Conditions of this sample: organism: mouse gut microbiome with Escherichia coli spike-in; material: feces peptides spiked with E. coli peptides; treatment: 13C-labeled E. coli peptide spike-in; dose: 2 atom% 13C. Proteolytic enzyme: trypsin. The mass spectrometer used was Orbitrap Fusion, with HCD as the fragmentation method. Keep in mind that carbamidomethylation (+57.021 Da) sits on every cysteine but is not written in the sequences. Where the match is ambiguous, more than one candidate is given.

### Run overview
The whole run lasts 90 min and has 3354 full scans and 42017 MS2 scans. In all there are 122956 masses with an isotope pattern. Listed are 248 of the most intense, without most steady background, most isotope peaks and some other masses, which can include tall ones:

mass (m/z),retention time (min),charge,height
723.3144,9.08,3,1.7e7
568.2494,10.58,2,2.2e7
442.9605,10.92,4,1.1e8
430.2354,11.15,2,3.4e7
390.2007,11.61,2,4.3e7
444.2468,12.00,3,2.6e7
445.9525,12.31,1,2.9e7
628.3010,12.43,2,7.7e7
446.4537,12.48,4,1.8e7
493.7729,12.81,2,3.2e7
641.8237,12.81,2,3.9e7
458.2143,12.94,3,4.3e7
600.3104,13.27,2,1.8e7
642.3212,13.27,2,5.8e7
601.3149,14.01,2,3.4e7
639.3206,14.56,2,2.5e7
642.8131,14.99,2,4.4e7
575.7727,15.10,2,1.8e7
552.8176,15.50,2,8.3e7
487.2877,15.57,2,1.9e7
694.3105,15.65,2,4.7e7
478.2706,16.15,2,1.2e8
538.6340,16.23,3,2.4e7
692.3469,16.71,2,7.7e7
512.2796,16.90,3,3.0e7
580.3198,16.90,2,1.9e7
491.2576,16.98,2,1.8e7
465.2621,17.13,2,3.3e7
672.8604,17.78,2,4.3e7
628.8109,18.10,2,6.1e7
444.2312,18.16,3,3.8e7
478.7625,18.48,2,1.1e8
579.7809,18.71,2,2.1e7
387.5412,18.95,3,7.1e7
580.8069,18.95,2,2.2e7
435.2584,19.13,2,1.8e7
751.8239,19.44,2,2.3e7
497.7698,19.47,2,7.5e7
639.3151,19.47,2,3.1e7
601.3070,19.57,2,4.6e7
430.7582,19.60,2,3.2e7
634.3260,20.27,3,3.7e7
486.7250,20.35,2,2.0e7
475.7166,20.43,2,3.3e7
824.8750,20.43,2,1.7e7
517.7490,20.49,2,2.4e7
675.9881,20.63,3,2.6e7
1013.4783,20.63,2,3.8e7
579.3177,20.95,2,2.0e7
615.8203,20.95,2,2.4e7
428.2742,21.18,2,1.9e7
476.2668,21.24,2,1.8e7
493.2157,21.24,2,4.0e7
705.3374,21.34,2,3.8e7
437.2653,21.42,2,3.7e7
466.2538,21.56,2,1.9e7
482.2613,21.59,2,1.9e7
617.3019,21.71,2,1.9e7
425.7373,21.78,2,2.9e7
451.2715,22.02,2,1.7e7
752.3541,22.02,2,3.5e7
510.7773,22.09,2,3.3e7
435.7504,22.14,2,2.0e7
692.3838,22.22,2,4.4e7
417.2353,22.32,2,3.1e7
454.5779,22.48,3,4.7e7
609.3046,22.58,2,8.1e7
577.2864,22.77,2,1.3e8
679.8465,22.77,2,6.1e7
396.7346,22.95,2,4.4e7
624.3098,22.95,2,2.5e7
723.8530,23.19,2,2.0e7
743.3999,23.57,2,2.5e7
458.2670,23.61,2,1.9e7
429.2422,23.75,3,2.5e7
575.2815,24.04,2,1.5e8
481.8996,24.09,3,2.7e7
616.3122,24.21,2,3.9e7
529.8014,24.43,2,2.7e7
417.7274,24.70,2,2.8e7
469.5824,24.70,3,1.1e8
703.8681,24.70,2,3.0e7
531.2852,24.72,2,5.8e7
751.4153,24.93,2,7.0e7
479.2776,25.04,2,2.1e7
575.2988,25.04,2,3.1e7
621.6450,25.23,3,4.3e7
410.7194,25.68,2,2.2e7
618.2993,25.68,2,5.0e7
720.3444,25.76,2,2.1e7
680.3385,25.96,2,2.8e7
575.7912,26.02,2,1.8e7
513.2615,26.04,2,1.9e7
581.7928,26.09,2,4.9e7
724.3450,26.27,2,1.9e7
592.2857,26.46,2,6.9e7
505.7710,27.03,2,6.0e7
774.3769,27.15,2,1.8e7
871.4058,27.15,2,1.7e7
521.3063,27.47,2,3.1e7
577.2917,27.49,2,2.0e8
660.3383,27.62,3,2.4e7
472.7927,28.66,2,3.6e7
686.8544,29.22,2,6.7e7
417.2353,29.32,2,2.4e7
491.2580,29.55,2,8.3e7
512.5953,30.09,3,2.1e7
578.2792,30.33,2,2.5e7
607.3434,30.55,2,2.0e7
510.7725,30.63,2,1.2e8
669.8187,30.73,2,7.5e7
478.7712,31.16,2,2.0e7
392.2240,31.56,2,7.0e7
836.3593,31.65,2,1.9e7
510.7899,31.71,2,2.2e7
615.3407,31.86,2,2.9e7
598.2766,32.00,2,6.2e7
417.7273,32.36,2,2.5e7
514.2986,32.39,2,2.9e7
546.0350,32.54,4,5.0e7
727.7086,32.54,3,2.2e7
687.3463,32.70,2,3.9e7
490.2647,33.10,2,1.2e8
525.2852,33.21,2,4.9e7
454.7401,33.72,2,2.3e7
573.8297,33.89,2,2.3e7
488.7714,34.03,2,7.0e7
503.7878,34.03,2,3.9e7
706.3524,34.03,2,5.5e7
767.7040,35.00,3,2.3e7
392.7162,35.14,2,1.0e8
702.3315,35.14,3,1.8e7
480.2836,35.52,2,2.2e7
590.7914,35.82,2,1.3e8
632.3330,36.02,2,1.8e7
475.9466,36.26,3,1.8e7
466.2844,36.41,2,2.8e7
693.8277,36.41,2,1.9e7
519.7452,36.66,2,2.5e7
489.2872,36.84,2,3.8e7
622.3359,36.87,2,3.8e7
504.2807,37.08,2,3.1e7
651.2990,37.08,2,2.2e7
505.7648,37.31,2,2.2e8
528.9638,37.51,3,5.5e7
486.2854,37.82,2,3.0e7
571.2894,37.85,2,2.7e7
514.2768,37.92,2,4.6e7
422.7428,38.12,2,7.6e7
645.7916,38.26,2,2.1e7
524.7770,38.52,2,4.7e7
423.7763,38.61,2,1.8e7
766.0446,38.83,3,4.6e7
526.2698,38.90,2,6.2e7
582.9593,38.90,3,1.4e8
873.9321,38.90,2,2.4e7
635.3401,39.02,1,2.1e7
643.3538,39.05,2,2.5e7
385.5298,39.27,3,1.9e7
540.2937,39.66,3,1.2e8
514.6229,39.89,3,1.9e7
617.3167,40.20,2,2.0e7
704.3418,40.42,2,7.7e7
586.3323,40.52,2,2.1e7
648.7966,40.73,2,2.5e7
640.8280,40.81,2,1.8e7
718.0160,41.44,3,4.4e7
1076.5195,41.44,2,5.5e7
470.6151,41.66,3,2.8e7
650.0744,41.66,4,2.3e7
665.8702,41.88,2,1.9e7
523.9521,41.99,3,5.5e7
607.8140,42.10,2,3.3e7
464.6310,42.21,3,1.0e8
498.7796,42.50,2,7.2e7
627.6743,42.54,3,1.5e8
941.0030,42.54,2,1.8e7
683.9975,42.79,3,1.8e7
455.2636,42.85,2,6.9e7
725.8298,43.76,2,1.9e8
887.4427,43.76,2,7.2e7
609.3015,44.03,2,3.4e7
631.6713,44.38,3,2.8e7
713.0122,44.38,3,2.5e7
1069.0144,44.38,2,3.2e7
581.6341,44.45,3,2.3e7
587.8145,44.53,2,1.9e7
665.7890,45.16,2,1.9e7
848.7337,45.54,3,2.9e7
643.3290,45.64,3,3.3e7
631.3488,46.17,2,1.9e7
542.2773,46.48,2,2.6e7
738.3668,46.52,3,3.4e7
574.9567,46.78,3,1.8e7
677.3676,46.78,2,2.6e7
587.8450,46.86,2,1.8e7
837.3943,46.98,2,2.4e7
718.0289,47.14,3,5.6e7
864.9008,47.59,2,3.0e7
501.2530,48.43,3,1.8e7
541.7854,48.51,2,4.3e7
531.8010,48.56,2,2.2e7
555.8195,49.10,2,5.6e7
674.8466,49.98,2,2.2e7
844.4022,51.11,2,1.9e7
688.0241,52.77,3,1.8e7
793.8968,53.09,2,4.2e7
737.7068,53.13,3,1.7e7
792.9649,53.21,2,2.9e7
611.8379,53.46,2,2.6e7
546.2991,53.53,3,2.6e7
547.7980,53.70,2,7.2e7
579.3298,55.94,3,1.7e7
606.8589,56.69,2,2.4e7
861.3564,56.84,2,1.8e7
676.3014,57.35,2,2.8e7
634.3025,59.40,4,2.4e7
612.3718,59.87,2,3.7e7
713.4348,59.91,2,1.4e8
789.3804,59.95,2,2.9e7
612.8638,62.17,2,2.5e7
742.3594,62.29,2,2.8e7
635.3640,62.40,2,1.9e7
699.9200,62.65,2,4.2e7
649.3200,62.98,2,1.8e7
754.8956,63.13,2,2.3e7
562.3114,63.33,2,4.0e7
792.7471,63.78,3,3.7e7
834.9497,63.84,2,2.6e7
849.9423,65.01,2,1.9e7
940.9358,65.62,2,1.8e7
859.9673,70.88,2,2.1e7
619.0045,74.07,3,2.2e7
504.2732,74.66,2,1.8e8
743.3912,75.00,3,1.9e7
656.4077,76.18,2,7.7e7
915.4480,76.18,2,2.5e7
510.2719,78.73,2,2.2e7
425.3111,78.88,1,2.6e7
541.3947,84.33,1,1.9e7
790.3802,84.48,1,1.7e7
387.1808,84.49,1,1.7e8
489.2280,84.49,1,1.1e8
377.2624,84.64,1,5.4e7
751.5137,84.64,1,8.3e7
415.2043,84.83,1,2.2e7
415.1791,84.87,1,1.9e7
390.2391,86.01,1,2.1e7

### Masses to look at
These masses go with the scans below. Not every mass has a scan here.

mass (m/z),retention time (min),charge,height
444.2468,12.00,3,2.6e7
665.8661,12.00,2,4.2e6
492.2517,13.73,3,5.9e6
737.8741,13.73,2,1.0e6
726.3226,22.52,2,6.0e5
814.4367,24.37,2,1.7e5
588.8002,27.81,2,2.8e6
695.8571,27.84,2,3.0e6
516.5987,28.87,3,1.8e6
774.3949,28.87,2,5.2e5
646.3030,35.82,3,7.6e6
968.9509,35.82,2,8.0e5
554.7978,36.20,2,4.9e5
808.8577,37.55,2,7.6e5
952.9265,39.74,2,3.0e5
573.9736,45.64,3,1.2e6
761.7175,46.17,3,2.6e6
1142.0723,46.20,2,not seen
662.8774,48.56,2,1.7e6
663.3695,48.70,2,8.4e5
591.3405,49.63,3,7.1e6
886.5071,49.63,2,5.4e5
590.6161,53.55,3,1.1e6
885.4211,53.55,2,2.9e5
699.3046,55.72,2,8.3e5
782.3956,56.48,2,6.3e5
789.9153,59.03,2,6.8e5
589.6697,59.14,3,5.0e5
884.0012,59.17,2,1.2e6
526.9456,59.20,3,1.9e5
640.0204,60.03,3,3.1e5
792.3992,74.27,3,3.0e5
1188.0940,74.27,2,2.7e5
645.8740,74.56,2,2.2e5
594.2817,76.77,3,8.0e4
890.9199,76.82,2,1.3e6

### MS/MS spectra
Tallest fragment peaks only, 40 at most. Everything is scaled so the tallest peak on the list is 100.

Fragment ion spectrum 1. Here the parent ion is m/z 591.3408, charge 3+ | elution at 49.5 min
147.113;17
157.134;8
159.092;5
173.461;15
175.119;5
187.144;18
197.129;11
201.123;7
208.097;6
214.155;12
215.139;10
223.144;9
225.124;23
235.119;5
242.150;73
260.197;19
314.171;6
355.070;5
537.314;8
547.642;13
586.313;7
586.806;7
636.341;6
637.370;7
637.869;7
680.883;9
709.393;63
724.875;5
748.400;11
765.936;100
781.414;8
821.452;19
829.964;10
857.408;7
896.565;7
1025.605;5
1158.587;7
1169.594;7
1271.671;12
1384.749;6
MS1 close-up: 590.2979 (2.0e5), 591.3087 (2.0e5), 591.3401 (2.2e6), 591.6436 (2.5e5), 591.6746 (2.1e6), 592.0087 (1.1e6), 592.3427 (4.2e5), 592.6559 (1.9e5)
Possible sequences: {"IQIGSTFEGRPINVLK": "99%"}
Fragment annotation: 147.113: y1; 214.155: a2; 225.124: b2-17; 242.150: b2; 260.197: y2; 637.370: y11^2+; 637.869: y11^2+ isotope; 680.883: y12^2+; 709.393: y13^2+; 748.400: b14-17^2+; 765.936: y14^2+; 821.452: y15-17^2+; 829.964: y15^2+; 896.565: y8; 1025.605: y9; 1169.594: b11-17

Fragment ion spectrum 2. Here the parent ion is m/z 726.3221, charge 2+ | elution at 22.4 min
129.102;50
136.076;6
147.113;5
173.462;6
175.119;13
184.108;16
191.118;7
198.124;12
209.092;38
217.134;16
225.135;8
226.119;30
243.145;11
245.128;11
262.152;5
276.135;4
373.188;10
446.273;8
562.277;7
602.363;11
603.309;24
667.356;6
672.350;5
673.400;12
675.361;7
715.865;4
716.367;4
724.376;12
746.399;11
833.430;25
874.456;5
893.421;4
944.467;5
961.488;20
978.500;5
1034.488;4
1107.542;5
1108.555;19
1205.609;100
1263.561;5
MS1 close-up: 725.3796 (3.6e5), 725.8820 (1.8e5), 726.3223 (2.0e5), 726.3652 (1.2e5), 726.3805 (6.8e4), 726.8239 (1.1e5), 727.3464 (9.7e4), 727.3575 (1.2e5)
Possible sequences: {"TSGGDCQALNAAMR": "90%"}
Fragment annotation: 175.119: y1; 562.277: y5; 675.361: y6; 746.399: y7; 874.456: y8; 1034.488: y9; 1263.561: y12

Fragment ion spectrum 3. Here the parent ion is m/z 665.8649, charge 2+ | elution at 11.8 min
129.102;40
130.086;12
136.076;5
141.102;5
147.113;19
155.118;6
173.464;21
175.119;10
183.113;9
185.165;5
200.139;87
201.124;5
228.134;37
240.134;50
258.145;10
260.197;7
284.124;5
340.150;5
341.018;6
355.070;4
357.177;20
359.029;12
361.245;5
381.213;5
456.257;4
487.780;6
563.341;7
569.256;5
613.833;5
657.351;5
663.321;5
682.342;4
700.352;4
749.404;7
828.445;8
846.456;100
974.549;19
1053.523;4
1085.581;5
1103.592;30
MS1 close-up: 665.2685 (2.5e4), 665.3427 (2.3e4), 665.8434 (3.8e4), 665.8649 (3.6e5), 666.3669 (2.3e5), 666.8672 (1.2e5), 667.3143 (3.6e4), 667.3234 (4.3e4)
Possible sequences: {"NIEKPGETTTLK": "99%"}
Fragment annotation: 129.102: y1-18; 130.086: y1-17; 147.113: y1; 200.139: a2; 228.134: b2; 240.134: internal EK-18; 258.145: internal EK; 260.197: y2; 284.124: internal PGE; 340.150: b3-17; 357.177: b3; 361.245: y3; 487.780: y9^2+; 563.341: y5; 657.351: precursor-17^2+; 749.404: y7; 828.445: y8-18; 846.456: y8; 974.549: y9; 1053.523: b10-18; 1085.581: y10-18; 1103.592: y10

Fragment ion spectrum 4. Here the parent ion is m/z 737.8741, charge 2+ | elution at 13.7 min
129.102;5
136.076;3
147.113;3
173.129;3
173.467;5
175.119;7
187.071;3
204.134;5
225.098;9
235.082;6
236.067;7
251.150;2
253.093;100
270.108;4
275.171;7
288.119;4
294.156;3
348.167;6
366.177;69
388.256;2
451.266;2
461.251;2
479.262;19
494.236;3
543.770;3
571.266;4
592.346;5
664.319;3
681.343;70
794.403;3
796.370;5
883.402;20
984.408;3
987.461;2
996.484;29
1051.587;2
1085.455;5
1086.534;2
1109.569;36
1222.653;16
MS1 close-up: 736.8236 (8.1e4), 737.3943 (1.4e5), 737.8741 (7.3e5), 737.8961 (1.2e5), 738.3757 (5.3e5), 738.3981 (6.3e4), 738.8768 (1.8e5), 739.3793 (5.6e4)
Possible sequences: {"DHIILSDPNTGHR": "99%"}
Fragment annotation: 175.119: y1; 225.098: a2; 235.082: b2-18; 251.150: internal HI; 253.093: b2; 348.167: b3-18; 366.177: b3; 451.266: a4; 461.251: b4-18; 479.262: b4; 592.346: b5; 664.319: y6-17; 681.343: y6; 794.403: b7; 796.370: y7; 883.402: y8; 996.484: y9; 1109.569: y10; 1222.653: y11

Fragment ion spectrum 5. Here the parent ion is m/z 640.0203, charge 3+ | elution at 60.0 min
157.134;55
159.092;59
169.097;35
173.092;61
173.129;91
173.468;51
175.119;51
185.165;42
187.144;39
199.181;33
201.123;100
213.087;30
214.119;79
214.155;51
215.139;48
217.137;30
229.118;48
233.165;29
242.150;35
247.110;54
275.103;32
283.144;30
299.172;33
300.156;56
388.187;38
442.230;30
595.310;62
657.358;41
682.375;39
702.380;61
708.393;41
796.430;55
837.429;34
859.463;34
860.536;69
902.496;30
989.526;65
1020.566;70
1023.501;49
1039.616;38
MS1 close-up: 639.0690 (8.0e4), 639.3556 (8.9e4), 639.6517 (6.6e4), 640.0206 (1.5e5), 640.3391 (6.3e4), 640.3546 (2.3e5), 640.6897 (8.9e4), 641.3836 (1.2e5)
Possible sequences: {"AAALDIETICPLHGPVLK": "90%"}
Fragment annotation: 214.119: b3; 442.230: b5; 682.375: y12^2+; 796.430: y14^2+; 860.536: y8; 1020.566: y9

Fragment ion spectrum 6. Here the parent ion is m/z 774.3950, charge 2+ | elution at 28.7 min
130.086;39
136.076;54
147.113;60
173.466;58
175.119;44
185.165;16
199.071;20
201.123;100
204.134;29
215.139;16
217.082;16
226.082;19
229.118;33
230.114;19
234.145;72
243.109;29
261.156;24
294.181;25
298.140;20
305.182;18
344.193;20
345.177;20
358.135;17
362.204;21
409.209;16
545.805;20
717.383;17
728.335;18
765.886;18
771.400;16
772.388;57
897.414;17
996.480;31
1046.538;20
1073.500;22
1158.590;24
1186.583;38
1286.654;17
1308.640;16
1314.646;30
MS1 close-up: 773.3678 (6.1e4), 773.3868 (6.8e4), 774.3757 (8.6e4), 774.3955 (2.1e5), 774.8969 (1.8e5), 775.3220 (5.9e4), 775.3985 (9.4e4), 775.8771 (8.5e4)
Possible sequences: {"DINDNRPTFLQSK": "99%"}
Fragment annotation: 130.086: y1-17; 147.113: y1; 201.123: a2; 229.118: b2; 234.145: y2; 344.193: y3-18; 345.177: y3-17; 362.204: y3; 545.805: y9^2+; 728.335: b6; 765.886: precursor-17^2+; 1073.500: b9; 1158.590: a10; 1186.583: b10; 1286.654: a11; 1314.646: b11

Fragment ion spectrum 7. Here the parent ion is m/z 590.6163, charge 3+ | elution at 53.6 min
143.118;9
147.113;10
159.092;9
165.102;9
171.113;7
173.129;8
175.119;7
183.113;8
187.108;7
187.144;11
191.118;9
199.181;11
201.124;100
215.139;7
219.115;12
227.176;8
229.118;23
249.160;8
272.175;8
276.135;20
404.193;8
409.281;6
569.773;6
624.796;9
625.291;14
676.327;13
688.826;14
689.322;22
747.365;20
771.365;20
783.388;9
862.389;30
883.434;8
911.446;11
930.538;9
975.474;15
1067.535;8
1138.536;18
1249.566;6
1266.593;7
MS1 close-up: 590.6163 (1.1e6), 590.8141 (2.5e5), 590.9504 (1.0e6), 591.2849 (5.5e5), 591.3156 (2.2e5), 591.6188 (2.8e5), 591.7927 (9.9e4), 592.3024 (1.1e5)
Possible sequences: {"DLFQQYLDAGNDKDK": "99%"}
Fragment annotation: 147.113: y1; 187.108: y3-17^2+; 201.124: a2; 229.118: b2; 276.135: internal FQ; 404.193: internal FQQ; 569.773: y10^2+; 624.796: y11-18^2+; 625.291: y11-17^2+; 676.327: y6; 688.826: y12-18^2+; 689.322: y12-17^2+; 747.365: y7; 771.365: y13^2+; 862.389: y8; 975.474: y9; 1138.536: y10; 1249.566: y11-17; 1266.593: y11

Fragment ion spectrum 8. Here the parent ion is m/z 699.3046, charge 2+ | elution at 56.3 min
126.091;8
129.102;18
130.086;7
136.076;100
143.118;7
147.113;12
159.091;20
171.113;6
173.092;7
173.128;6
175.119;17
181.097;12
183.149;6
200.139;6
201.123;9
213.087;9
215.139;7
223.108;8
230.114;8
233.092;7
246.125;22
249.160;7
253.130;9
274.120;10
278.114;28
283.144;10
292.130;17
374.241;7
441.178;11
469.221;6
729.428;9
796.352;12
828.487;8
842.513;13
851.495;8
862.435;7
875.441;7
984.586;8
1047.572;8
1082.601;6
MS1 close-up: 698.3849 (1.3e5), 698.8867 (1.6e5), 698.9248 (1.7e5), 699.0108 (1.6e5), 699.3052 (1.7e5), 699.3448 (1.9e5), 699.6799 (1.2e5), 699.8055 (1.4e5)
Possible sequences: {"YQFYPNMFCK": "90%"}
Fragment annotation: 129.102: y1-18; 130.086: y1-17; 136.076: Y immonium; 147.113: y1; 274.120: b2-18; 292.130: b2; 796.352: y6
Probably mixed in: YNYLINQLNIK, 2+, precursor 698.38. Ions: 278.114: b2; 374.241: y3; 441.178: b3; 729.428: y6; 842.513: y7

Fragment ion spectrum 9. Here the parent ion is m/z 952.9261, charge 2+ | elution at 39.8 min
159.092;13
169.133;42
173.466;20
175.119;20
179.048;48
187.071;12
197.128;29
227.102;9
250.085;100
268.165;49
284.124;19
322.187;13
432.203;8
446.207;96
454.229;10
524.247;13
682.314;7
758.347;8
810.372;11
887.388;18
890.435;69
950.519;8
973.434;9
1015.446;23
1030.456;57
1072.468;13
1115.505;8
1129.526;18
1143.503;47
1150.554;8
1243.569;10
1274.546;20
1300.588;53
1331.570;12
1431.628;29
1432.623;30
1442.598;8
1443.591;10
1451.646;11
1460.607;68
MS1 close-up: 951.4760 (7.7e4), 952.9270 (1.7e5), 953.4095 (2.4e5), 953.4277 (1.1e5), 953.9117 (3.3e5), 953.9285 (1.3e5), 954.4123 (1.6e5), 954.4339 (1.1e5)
Possible sequences: {"GEGSLM(+15.99)GNIGYQTNYER": "90%"}
Fragment annotation: 175.119: y1; 187.071: b2; 682.314: y5; 810.372: y6; 973.434: y7; 1030.456: y8

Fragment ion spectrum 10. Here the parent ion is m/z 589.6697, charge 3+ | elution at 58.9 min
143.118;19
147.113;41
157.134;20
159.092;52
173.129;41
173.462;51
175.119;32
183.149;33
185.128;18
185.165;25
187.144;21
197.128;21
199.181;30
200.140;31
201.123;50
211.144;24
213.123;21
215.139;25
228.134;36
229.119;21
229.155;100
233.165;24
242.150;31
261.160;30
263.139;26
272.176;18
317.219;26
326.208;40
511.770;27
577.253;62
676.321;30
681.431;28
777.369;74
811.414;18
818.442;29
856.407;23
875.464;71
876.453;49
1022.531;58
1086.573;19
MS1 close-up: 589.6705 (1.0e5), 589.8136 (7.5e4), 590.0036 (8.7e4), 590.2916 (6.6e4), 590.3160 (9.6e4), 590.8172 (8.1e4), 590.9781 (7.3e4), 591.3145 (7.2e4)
Possible sequences: {"LQQVVLPLVTVNQCR": "99%"}
Fragment annotation: 175.119: y1; 242.150: b2; 577.253: y4; 676.321: y5; 681.431: b6; 777.369: y6; 1086.573: y9

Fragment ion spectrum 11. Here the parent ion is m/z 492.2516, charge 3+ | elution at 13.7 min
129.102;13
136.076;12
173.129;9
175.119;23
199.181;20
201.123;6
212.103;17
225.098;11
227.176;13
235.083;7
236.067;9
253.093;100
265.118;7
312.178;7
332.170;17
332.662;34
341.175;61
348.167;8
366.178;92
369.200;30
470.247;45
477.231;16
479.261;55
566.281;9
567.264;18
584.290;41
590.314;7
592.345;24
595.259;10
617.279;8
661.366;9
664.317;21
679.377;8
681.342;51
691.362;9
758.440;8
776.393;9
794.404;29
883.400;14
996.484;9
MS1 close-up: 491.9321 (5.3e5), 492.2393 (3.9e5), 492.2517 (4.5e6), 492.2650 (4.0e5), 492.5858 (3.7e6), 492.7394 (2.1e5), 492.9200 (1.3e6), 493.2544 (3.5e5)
The same neutral mass as scan 4, at another charge and at about the same time. The peaks in common include that scan's b3, b4, b5, b7, y1, y6, y8 and y9.
Possible sequences: {"DHIILSDPNTGHR": "99%"}
Fragment annotation: 173.129: internal LS-28; 175.119: y1; 199.181: internal II-28; 201.123: internal LS; 212.103: internal PN; 225.098: a2; 227.176: internal II; 235.083: b2-18; 253.093: b2; 312.178: y2; 332.170: y6-18^2+; 332.662: y6-17^2+; 341.175: y6^2+; 348.167: b3-18; 366.178: b3; 369.200: y3; 470.247: y4; 479.261: b4; 566.281: y5-18; 567.264: y5-17; 584.290: y5; 592.345: b5; 661.366: b6-18; 664.317: y6-17; 679.377: b6; 681.342: y6; 776.393: b7-18; 794.404: b7; 883.400: y8; 996.484: y9

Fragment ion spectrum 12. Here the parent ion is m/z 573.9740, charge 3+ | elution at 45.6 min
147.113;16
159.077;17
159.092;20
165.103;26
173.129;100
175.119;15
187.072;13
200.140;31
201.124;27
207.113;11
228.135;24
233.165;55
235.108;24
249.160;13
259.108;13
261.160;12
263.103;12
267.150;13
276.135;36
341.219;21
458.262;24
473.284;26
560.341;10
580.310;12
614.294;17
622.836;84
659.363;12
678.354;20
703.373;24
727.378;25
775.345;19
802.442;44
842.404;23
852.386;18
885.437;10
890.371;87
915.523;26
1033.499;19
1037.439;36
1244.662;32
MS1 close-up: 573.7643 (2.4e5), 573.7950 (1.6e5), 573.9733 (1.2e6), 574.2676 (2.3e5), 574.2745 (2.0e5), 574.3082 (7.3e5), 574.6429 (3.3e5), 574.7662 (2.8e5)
Possible sequences: {"SIFQPSSYHIVVNTK": "60%", "none of these": "40%"}
Fragment annotation: 147.113: y1; 173.129: a2; 201.124: b2; 560.341: y5; 622.836: y11^2+; 678.354: y12-17^2+; 1244.662: y11

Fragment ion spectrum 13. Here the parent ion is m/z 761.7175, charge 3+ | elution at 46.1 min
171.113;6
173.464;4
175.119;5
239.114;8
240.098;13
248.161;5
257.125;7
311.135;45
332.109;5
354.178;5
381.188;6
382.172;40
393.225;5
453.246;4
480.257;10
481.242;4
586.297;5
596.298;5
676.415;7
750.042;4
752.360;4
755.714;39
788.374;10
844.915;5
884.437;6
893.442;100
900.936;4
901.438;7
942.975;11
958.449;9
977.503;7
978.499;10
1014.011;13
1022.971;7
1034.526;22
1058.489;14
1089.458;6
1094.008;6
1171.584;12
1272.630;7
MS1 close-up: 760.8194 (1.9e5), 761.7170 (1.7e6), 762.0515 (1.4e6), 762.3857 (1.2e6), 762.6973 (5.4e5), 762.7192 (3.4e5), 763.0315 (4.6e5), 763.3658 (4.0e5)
Possible sequences: {"QQAAVPLSSETHGGEDVAIFAR": "99%"}
Fragment annotation: 171.113: internal AV; 175.119: y1; 239.114: b2-18; 240.098: b2-17; 257.125: b2; 311.135: b3-17; 381.188: b4-18; 382.172: b4-17; 393.225: y3; 480.257: b5-18; 481.242: b5-17; 586.297: y11^2+; 676.415: y6; 755.714: precursor-18^3+; 788.374: y15^2+; 844.915: y16^2+; 884.437: y17-18^2+; 893.442: y17^2+; 942.975: y18^2+; 977.503: y9; 978.499: y19^2+; 1014.011: y20^2+; 1034.526: y10; 1171.584: y11; 1272.630: y12

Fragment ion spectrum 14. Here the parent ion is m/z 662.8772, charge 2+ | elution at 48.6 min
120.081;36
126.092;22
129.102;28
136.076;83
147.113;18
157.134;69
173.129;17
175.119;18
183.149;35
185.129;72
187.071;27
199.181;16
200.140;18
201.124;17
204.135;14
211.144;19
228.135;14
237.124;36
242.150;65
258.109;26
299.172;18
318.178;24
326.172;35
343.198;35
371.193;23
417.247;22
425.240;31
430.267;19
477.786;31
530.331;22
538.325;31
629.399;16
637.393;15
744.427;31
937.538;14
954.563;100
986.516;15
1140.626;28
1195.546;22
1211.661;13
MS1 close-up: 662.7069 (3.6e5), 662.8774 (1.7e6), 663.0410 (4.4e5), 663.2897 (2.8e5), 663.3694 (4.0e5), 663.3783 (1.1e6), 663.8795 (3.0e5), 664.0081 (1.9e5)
Possible sequences: {"LAGEPIDVLVNGK": "99%"}
Fragment annotation: 129.102: y1-18; 147.113: y1; 157.134: a2; 183.149: internal PI-28; 185.129: b2; 187.071: internal GE; 204.135: y2; 211.144: internal PI; 242.150: b3; 258.109: internal AGE; 318.178: y3; 326.172: internal PID; 343.198: a4; 371.193: b4; 417.247: y4; 425.240: internal PIDV; 477.786: y9^2+; 530.331: y5; 538.325: internal PIDVL; 629.399: y6; 637.393: internal PIDVLV; 744.427: y7; 937.538: y9-17; 954.563: y9; 1140.626: y11; 1211.661: y12

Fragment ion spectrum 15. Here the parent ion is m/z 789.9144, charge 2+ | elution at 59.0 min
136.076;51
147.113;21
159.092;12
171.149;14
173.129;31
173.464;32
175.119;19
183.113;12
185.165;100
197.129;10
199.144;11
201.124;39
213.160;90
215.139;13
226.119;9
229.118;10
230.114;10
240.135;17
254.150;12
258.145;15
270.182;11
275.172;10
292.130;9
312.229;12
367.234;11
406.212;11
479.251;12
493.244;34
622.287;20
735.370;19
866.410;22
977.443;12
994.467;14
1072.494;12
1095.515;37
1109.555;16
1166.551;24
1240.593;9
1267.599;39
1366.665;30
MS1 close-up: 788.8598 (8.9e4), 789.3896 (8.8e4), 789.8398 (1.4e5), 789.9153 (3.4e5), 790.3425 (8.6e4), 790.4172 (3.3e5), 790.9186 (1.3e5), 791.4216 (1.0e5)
Possible sequences: {"IVVTATQMLESMQK": "99%"}
Fragment annotation: 147.113: y1; 171.149: internal VV-28; 173.129: internal VT-28; 183.113: internal VT-18; 185.165: a2; 199.144: internal VV; 201.124: internal VT; 213.160: b2; 230.114: internal TQ; 258.145: y2-17; 275.172: y2; 312.229: b3; 406.212: y3; 493.244: y4; 622.287: y5; 735.370: y6; 866.410: y7; 977.443: y8-17; 994.467: y8; 1095.515: y9; 1166.551: y10; 1267.599: y11; 1366.665: y12

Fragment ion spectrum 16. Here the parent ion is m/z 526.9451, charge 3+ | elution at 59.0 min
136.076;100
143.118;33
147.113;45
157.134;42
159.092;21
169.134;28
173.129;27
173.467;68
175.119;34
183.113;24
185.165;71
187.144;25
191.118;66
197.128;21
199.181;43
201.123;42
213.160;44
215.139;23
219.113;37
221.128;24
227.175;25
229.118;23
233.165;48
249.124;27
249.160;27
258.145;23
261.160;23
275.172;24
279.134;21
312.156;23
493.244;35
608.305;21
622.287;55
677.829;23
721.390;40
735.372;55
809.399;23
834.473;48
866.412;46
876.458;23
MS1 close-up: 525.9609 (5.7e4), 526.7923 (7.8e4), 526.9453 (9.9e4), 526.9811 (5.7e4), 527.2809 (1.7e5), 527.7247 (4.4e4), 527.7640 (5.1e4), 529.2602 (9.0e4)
The same neutral mass as scan 15, at another charge and at about the same time. Shared peaks include scan 15's b2, y1, y2, y4, y5, y6 and y7.
Possible sequences: {"IVVTATQMLESMQK": "99%"}
Fragment annotation: 147.113: y1; 185.165: a2; 213.160: b2; 258.145: y2-17; 275.172: y2; 493.244: y4; 622.287: y5; 735.372: y6; 866.412: y7

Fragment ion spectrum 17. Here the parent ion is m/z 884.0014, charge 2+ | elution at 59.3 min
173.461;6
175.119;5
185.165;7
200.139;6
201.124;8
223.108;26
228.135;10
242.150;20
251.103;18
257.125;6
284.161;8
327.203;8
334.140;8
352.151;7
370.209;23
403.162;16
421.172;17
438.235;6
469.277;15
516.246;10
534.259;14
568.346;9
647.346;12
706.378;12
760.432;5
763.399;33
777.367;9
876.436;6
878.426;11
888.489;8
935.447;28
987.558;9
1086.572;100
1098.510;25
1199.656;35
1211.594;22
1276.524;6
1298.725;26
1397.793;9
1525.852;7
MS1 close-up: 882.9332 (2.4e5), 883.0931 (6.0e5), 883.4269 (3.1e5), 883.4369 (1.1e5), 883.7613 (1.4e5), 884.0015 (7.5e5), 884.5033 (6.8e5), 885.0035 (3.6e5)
Same neutral mass as scan 10, in a different charge state and at about the same time. Shared peaks include that scan's b2, y1, y6 and y9.
Possible sequences: {"LQQVVLPLVTVNQCR": "99%"}
Fragment annotation: 175.119: y1; 200.139: internal QV-28; 201.124: internal VT; 228.135: internal QV; 242.150: b2; 257.125: internal QQ; 327.203: internal QVV; 370.209: b3; 469.277: b4; 568.346: b5; 777.367: y6; 876.436: y7; 1086.572: y9; 1199.656: y10; 1298.725: y11; 1397.793: y12; 1525.852: y13

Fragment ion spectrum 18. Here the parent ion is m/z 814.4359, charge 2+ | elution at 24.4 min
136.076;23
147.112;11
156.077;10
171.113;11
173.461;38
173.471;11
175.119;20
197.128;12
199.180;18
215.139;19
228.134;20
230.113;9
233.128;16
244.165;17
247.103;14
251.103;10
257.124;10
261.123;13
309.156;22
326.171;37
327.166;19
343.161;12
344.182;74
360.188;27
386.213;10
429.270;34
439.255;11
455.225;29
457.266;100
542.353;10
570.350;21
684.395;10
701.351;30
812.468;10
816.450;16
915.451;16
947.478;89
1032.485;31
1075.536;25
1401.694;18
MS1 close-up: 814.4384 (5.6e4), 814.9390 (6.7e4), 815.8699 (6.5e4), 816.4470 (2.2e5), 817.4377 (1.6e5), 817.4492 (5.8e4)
Possible sequences: {"IIPTQQPDVTTTASR": "80%", "none of these": "20%"}
Fragment annotation: 175.119: y1; 199.180: a2; 309.156: internal PTQ-18; 327.166: internal PTQ; 455.225: internal PTQQ; 701.351: y13^2+; 947.478: y9; 1075.536: y10; 1401.694: y13

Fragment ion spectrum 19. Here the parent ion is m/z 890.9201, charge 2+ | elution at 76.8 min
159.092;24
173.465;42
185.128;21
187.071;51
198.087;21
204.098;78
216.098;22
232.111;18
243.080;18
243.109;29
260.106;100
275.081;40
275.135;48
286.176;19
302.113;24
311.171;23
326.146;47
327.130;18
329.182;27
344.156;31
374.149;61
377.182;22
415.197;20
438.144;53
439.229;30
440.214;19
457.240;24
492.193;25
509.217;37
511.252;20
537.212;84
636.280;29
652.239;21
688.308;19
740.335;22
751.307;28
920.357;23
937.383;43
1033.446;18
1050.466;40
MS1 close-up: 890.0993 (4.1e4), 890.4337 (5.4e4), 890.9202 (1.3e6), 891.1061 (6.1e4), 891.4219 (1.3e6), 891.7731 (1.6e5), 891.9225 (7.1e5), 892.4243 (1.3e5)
Possible sequences: {"VCNYVDWIQNTIAAN": "99%"}
Fragment annotation: 159.092: W immonium; 185.128: internal IA; 187.071: y2-17; 198.087: internal NT-18; 204.098: y2; 216.098: internal NT; 232.111: a2; 243.109: internal QN; 260.106: b2; 275.081: internal CN; 275.135: y3; 286.176: internal TIA; 302.113: internal DW; 311.171: internal NTI-18; 326.146: internal QNT-18; 329.182: internal NTI; 344.156: internal QNT; 374.149: b3; 377.182: internal NYV; 415.197: internal DWI; 438.144: internal CNY; 457.240: internal IQNT; 509.217: a4; 537.212: b4; 636.280: b5; 751.307: b6; 920.357: b7-17; 937.383: b7; 1033.446: b8-17; 1050.466: b8

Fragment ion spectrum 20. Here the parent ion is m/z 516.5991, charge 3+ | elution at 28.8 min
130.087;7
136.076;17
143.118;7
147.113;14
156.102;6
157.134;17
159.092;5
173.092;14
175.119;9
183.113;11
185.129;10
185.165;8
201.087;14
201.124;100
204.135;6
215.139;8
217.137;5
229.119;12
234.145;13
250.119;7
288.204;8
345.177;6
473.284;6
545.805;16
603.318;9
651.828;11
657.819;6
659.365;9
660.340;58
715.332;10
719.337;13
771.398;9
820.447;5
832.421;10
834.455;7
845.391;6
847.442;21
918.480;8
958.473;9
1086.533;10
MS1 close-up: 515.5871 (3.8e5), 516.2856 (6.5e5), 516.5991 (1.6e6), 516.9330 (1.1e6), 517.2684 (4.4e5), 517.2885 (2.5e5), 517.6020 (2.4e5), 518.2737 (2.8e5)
The same neutral mass as scan 6, in a different charge state and at about the same time. Shared peaks include scan 6's b2, y1, y2 and y9^2+.
Possible sequences: {"DINDNRPTFLQSK": "99%"}
Fragment annotation: 130.087: y1-17; 147.113: y1; 173.092: y3-17^2+; 201.124: a2; 229.119: b2; 234.145: y2; 345.177: y3-17; 545.805: y9^2+; 603.318: y10^2+; 651.828: y11-17^2+; 660.340: y11^2+

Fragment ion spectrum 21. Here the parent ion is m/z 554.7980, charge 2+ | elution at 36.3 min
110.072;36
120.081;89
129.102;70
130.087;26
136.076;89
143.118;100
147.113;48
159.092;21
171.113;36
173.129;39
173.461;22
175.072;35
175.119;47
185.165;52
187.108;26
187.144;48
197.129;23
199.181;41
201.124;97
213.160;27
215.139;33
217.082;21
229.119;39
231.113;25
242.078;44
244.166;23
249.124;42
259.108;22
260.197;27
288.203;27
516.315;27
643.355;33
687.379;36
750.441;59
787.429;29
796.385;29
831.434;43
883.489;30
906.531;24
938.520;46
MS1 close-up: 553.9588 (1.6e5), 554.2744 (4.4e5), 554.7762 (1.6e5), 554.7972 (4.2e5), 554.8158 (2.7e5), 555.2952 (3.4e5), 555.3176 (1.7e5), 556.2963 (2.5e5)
Possible sequences: {"DSGVEVVYIK": "90%"}
Fragment annotation: 129.102: y1-18; 130.087: y1-17; 136.076: Y immonium; 147.113: y1; 175.072: a2; 242.078: b3-18; 260.197: y2; 750.441: y6; 906.531: y8

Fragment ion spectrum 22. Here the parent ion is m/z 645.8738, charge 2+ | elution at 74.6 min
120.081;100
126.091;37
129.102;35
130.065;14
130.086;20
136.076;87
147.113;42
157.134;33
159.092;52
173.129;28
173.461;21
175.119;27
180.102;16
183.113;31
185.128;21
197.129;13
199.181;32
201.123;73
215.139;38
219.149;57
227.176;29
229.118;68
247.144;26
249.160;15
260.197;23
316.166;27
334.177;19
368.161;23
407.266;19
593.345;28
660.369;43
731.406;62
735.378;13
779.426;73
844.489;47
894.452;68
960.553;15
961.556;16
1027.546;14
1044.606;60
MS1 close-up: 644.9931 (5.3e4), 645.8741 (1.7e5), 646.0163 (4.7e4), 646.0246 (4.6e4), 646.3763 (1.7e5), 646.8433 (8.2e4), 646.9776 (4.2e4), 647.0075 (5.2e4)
Possible sequences: {"FVSILAGLDSIR": "99%"}
Fragment annotation: 120.081: F immonium; 175.119: y1; 219.149: a2; 247.144: b2; 316.166: b3-18; 334.177: b3; 660.369: y6; 731.406: y7; 844.489: y8; 1044.606: y10

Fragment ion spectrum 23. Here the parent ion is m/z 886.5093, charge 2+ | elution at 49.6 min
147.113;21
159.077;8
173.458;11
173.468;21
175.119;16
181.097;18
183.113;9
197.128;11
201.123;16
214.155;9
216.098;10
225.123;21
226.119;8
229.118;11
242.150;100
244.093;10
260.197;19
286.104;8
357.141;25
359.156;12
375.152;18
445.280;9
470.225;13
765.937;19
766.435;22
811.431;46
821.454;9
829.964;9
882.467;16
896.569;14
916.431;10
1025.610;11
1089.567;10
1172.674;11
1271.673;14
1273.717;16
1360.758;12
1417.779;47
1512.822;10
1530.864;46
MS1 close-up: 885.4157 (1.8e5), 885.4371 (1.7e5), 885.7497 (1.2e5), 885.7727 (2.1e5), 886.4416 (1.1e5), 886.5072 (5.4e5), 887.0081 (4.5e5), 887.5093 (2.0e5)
Same neutral mass as scan 1, in a different charge state and at about the same time. The peaks in common include that scan's b2, y1, y2, y8, y9, y14^2+ and y15^2+.
Possible sequences: {"IQIGSTFEGRPINVLK": "99%"}
Fragment annotation: 147.113: y1; 214.155: a2; 225.123: b2-17; 242.150: b2; 260.197: y2; 765.937: y14^2+; 766.435: y14^2+ isotope; 821.454: y15-17^2+; 829.964: y15^2+; 896.569: y8; 1025.610: y9; 1089.567: b10; 1172.674: y10; 1273.717: y11; 1360.758: y12; 1417.779: y13; 1512.822: b14; 1530.864: y14

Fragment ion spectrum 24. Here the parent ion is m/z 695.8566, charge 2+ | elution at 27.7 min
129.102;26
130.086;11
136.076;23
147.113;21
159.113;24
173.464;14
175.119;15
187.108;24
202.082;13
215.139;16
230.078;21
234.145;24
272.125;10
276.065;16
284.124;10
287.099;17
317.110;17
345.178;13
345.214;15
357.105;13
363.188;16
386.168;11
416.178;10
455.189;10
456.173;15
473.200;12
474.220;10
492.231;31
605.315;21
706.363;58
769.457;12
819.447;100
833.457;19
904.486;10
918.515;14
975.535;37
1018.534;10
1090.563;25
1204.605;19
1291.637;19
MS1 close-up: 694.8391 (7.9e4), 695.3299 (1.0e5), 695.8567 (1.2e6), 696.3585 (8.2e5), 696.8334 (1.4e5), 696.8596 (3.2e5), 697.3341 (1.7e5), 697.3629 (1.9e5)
Possible sequences: {"VGNDSVITLEESK": "75%", "none of these": "25%"}
Fragment annotation: 129.102: a2; 130.086: y1-17; 147.113: y1; 159.113: internal SV-28; 187.108: internal SV; 202.082: internal ND-28; 215.139: internal IT; 230.078: internal ND; 234.145: y2; 287.099: internal GND; 317.110: internal NDS; 345.178: y3-18; 363.188: y3; 386.168: b4; 416.178: internal NDSV; 455.189: b5-18; 456.173: b5-17; 473.200: b5; 474.220: y4-18; 492.231: y4; 605.315: y5; 706.363: y6; 819.447: y7; 918.515: y8; 1291.637: y12

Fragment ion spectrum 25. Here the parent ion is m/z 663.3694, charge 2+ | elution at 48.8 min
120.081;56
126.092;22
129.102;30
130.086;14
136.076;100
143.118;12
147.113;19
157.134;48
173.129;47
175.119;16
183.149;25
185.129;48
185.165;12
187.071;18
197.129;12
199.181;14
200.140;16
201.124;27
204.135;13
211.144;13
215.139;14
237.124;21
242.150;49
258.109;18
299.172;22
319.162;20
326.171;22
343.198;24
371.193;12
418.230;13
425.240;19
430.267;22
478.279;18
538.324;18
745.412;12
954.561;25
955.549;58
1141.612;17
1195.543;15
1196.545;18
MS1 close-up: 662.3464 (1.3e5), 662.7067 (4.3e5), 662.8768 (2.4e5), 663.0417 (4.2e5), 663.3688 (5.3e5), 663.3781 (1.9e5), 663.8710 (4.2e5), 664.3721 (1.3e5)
Compared with scan 14, this peptide measures about 0.98 Da heavier. Shared peaks include that scan's b2, b3, b4, y1 and y2. Moved by the same mass, divided by the ion's charge: that scan's y3 to 319.162, y4 to 418.230, y7 to 745.412, y9 to 955.549, y9^2+ to 478.279.
Possible sequences: {"LAGEPIDVLVN(+0.98)GK": "99%"}
Fragment annotation: 129.102: y1-18; 130.086: y1-17; 147.113: y1; 157.134: a2; 185.129: b2; 204.135: y2; 242.150: b3; 258.109: internal AGE; 319.162: y3; 326.171: internal PID; 343.198: a4; 371.193: b4; 418.230: y4; 425.240: internal PIDV; 478.279: y9^2+; 538.324: internal PIDVL; 745.412: y7; 955.549: y9; 1141.612: y11

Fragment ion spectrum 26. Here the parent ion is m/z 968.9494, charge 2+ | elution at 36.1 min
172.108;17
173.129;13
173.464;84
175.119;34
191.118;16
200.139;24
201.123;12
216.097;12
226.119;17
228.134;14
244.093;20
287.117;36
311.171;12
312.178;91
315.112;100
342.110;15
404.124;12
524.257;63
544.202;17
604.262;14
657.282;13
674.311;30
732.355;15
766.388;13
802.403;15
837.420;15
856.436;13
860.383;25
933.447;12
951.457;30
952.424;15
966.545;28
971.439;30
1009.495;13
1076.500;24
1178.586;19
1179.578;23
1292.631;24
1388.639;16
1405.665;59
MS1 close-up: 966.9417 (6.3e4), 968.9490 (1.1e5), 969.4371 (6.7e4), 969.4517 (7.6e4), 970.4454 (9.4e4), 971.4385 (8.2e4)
Possible sequences: {"NECQLNNLNALEPDHR": "99%"}
Fragment annotation: 175.119: y1; 216.097: a2; 244.093: b2; 312.178: y2; 404.124: b3; 524.257: y4; 766.388: y6; 837.420: y7; 933.447: y8-18; 951.457: y8; 1178.586: y10; 1292.631: y11

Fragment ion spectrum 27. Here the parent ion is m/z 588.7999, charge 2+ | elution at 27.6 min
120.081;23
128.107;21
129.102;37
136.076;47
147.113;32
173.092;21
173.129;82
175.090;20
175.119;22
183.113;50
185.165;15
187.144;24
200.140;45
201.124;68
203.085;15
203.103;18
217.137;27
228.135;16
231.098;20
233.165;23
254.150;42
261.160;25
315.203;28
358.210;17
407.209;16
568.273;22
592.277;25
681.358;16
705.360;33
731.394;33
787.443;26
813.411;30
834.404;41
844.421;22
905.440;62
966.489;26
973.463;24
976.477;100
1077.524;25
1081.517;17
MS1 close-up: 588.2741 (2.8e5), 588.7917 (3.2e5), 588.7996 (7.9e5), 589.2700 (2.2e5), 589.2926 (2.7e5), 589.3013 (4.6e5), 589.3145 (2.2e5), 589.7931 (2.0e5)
Possible sequences: {"VTAAEINEAMK": "99%"}
Fragment annotation: 129.102: y1-18; 147.113: y1; 173.092: internal TA; 173.129: a2; 175.090: internal AM-28; 183.113: b2-18; 200.140: internal IN-28; 201.124: b2; 203.085: internal AM; 228.135: internal IN; 254.150: b3-18; 592.277: y5; 681.358: b7-18; 705.360: y6; 834.404: y7; 905.440: y8; 976.477: y9; 1077.524: y10

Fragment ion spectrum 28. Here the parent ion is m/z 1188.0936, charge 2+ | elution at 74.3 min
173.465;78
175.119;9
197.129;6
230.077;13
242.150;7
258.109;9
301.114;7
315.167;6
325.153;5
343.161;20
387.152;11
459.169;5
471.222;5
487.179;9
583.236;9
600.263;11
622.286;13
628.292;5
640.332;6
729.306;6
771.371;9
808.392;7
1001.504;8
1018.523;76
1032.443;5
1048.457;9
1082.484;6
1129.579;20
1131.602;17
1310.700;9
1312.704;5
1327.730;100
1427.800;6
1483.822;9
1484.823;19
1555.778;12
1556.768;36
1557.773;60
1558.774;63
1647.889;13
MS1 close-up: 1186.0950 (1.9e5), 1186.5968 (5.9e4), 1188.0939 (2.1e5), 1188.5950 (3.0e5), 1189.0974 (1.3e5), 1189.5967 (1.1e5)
Possible sequences: {"NDLQEEYGVPVIPLSVENMTK": "99%"}
Fragment annotation: 197.129: internal VP; 230.077: b2; 242.150: internal LQ; 258.109: internal QE; 315.167: a3; 325.153: b3-18; 343.161: b3; 387.152: internal QEE; 471.222: b4; 583.236: b5-17; 600.263: b5; 622.286: y5; 640.332: internal PLSVEN; 729.306: b6; 808.392: y7; 1001.504: y9-17; 1018.523: y9; 1048.457: b9; 1131.602: y10; 1310.700: y12-17; 1327.730: y12; 1483.822: y14

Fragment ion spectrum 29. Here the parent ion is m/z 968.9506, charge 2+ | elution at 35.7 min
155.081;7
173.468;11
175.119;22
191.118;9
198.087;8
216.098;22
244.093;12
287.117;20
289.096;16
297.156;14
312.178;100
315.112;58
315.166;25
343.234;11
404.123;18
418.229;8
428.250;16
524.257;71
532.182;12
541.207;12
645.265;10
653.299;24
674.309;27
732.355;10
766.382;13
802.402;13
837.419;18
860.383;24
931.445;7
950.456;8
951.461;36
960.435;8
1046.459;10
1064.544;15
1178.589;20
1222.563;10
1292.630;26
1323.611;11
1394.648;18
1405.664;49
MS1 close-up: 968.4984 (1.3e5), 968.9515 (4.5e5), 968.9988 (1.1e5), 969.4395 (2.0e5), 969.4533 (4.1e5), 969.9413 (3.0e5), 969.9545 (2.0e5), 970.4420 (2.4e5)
The same precursor as scan 26 and at about the same time. The peaks in common include scan 26's y1, y2, y4, y6, y7, y8, y10 and y11.
Possible sequences: {"NECQLNNLNALEPDHR": "99%"}
Fragment annotation: 175.119: y1; 216.098: a2; 244.093: b2; 289.096: internal CQ; 312.178: y2; 404.123: b3; 524.257: y4; 532.182: b4; 645.265: b5; 653.299: y5; 766.382: y6; 837.419: y7; 951.461: y8; 960.435: precursor-17^2+; 1064.544: y9; 1178.589: y10; 1292.630: y11

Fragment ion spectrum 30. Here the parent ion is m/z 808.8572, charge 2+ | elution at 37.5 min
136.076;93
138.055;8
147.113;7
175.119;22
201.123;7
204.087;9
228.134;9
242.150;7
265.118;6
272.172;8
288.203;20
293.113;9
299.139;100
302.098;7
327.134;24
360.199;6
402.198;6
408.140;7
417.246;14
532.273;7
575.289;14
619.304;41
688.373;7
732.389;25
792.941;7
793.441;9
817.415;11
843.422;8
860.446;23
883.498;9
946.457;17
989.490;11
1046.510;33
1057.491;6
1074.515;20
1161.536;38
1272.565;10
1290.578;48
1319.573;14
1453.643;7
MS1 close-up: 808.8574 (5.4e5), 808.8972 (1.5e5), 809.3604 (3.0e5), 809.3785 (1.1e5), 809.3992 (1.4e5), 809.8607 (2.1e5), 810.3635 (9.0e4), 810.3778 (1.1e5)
Possible sequences: {"YYEDGEQISDEIR": "99%"}
Fragment annotation: 136.076: Y immonium; 175.119: y1; 201.123: internal IS; 242.150: internal QI; 265.118: internal YE-28; 288.203: y2; 293.113: internal YE; 299.139: a2; 302.098: internal EDG; 327.134: b2; 408.140: internal YED; 417.246: y3; 532.273: y4; 619.304: y5; 732.389: y6; 843.422: y7-17; 860.446: y7; 989.490: y8; 1046.510: y9; 1161.536: y10; 1272.565: y11-18; 1290.578: y11; 1453.643: y12

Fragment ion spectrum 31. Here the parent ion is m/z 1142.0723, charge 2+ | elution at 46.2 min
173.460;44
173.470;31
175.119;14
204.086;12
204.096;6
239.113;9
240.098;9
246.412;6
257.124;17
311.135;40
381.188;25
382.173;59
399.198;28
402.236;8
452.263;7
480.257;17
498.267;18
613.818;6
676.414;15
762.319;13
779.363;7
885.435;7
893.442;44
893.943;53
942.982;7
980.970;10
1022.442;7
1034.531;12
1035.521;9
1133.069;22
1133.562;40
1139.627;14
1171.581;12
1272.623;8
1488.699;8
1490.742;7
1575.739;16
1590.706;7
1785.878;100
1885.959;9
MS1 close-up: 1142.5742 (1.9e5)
Same neutral mass as scan 13, at another charge and at about the same time. Shared peaks include scan 13's b2, y1, y6, y10, y11, y12, y17^2+ and y18^2+.
Possible sequences: {"QQAAVPLSSETHGGEDVAIFAR": "90%"}
Fragment annotation: 175.119: y1; 239.113: b2-18; 240.098: b2-17; 257.124: b2; 311.135: b3-17; 381.188: b4-18; 382.173: b4-17; 399.198: b4; 480.257: b5-18; 498.267: b5; 676.414: y6; 779.363: y15-18^2+; 893.442: y17^2+; 893.943: y17^2+ isotope; 942.982: y18^2+; 1034.531: y10; 1133.069: precursor-18^2+; 1133.562: precursor-17^2+; 1171.581: y11; 1272.623: y12; 1488.699: y14; 1575.739: y15; 1590.706: b16-17; 1785.878: y17

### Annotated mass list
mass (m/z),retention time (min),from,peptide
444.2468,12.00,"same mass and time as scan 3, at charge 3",NIEKPGETTTLK
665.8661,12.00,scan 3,NIEKPGETTTLK
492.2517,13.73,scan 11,DHIILSDPNTGHR
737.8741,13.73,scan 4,DHIILSDPNTGHR
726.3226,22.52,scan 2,TSGGDCQALNAAMR
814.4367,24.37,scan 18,IIPTQQPDVTTTASR (uncertain)
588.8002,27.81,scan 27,VTAAEINEAMK
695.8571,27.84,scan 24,VGNDSVITLEESK (uncertain)
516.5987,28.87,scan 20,DINDNRPTFLQSK
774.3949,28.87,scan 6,DINDNRPTFLQSK
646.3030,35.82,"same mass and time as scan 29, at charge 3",NECQLNNLNALEPDHR
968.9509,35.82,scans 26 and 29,NECQLNNLNALEPDHR
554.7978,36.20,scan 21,DSGVEVVYIK
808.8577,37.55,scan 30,YYEDGEQISDEIR
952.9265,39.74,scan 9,GEGSLM(+15.99)GNIGYQTNYER
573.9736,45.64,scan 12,SIFQPSSYHIVVNTK (uncertain)
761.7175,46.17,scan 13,QQAAVPLSSETHGGEDVAIFAR
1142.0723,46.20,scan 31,QQAAVPLSSETHGGEDVAIFAR
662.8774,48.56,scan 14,LAGEPIDVLVNGK
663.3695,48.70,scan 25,LAGEPIDVLVN(+0.98)GK
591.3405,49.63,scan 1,IQIGSTFEGRPINVLK
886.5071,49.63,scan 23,IQIGSTFEGRPINVLK
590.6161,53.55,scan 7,DLFQQYLDAGNDKDK
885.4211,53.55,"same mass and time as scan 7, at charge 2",DLFQQYLDAGNDKDK
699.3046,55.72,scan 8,YQFYPNMFCK
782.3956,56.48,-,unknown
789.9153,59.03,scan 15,IVVTATQMLESMQK
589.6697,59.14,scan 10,LQQVVLPLVTVNQCR
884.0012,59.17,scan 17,LQQVVLPLVTVNQCR
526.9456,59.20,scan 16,IVVTATQMLESMQK
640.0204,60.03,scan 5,AAALDIETICPLHGPVLK
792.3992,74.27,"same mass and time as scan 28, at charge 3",NDLQEEYGVPVIPLSVENMTK
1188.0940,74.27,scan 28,NDLQEEYGVPVIPLSVENMTK
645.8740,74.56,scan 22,FVSILAGLDSIR
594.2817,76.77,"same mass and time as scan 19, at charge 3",VCNYVDWIQNTIAAN
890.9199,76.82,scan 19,VCNYVDWIQNTIAAN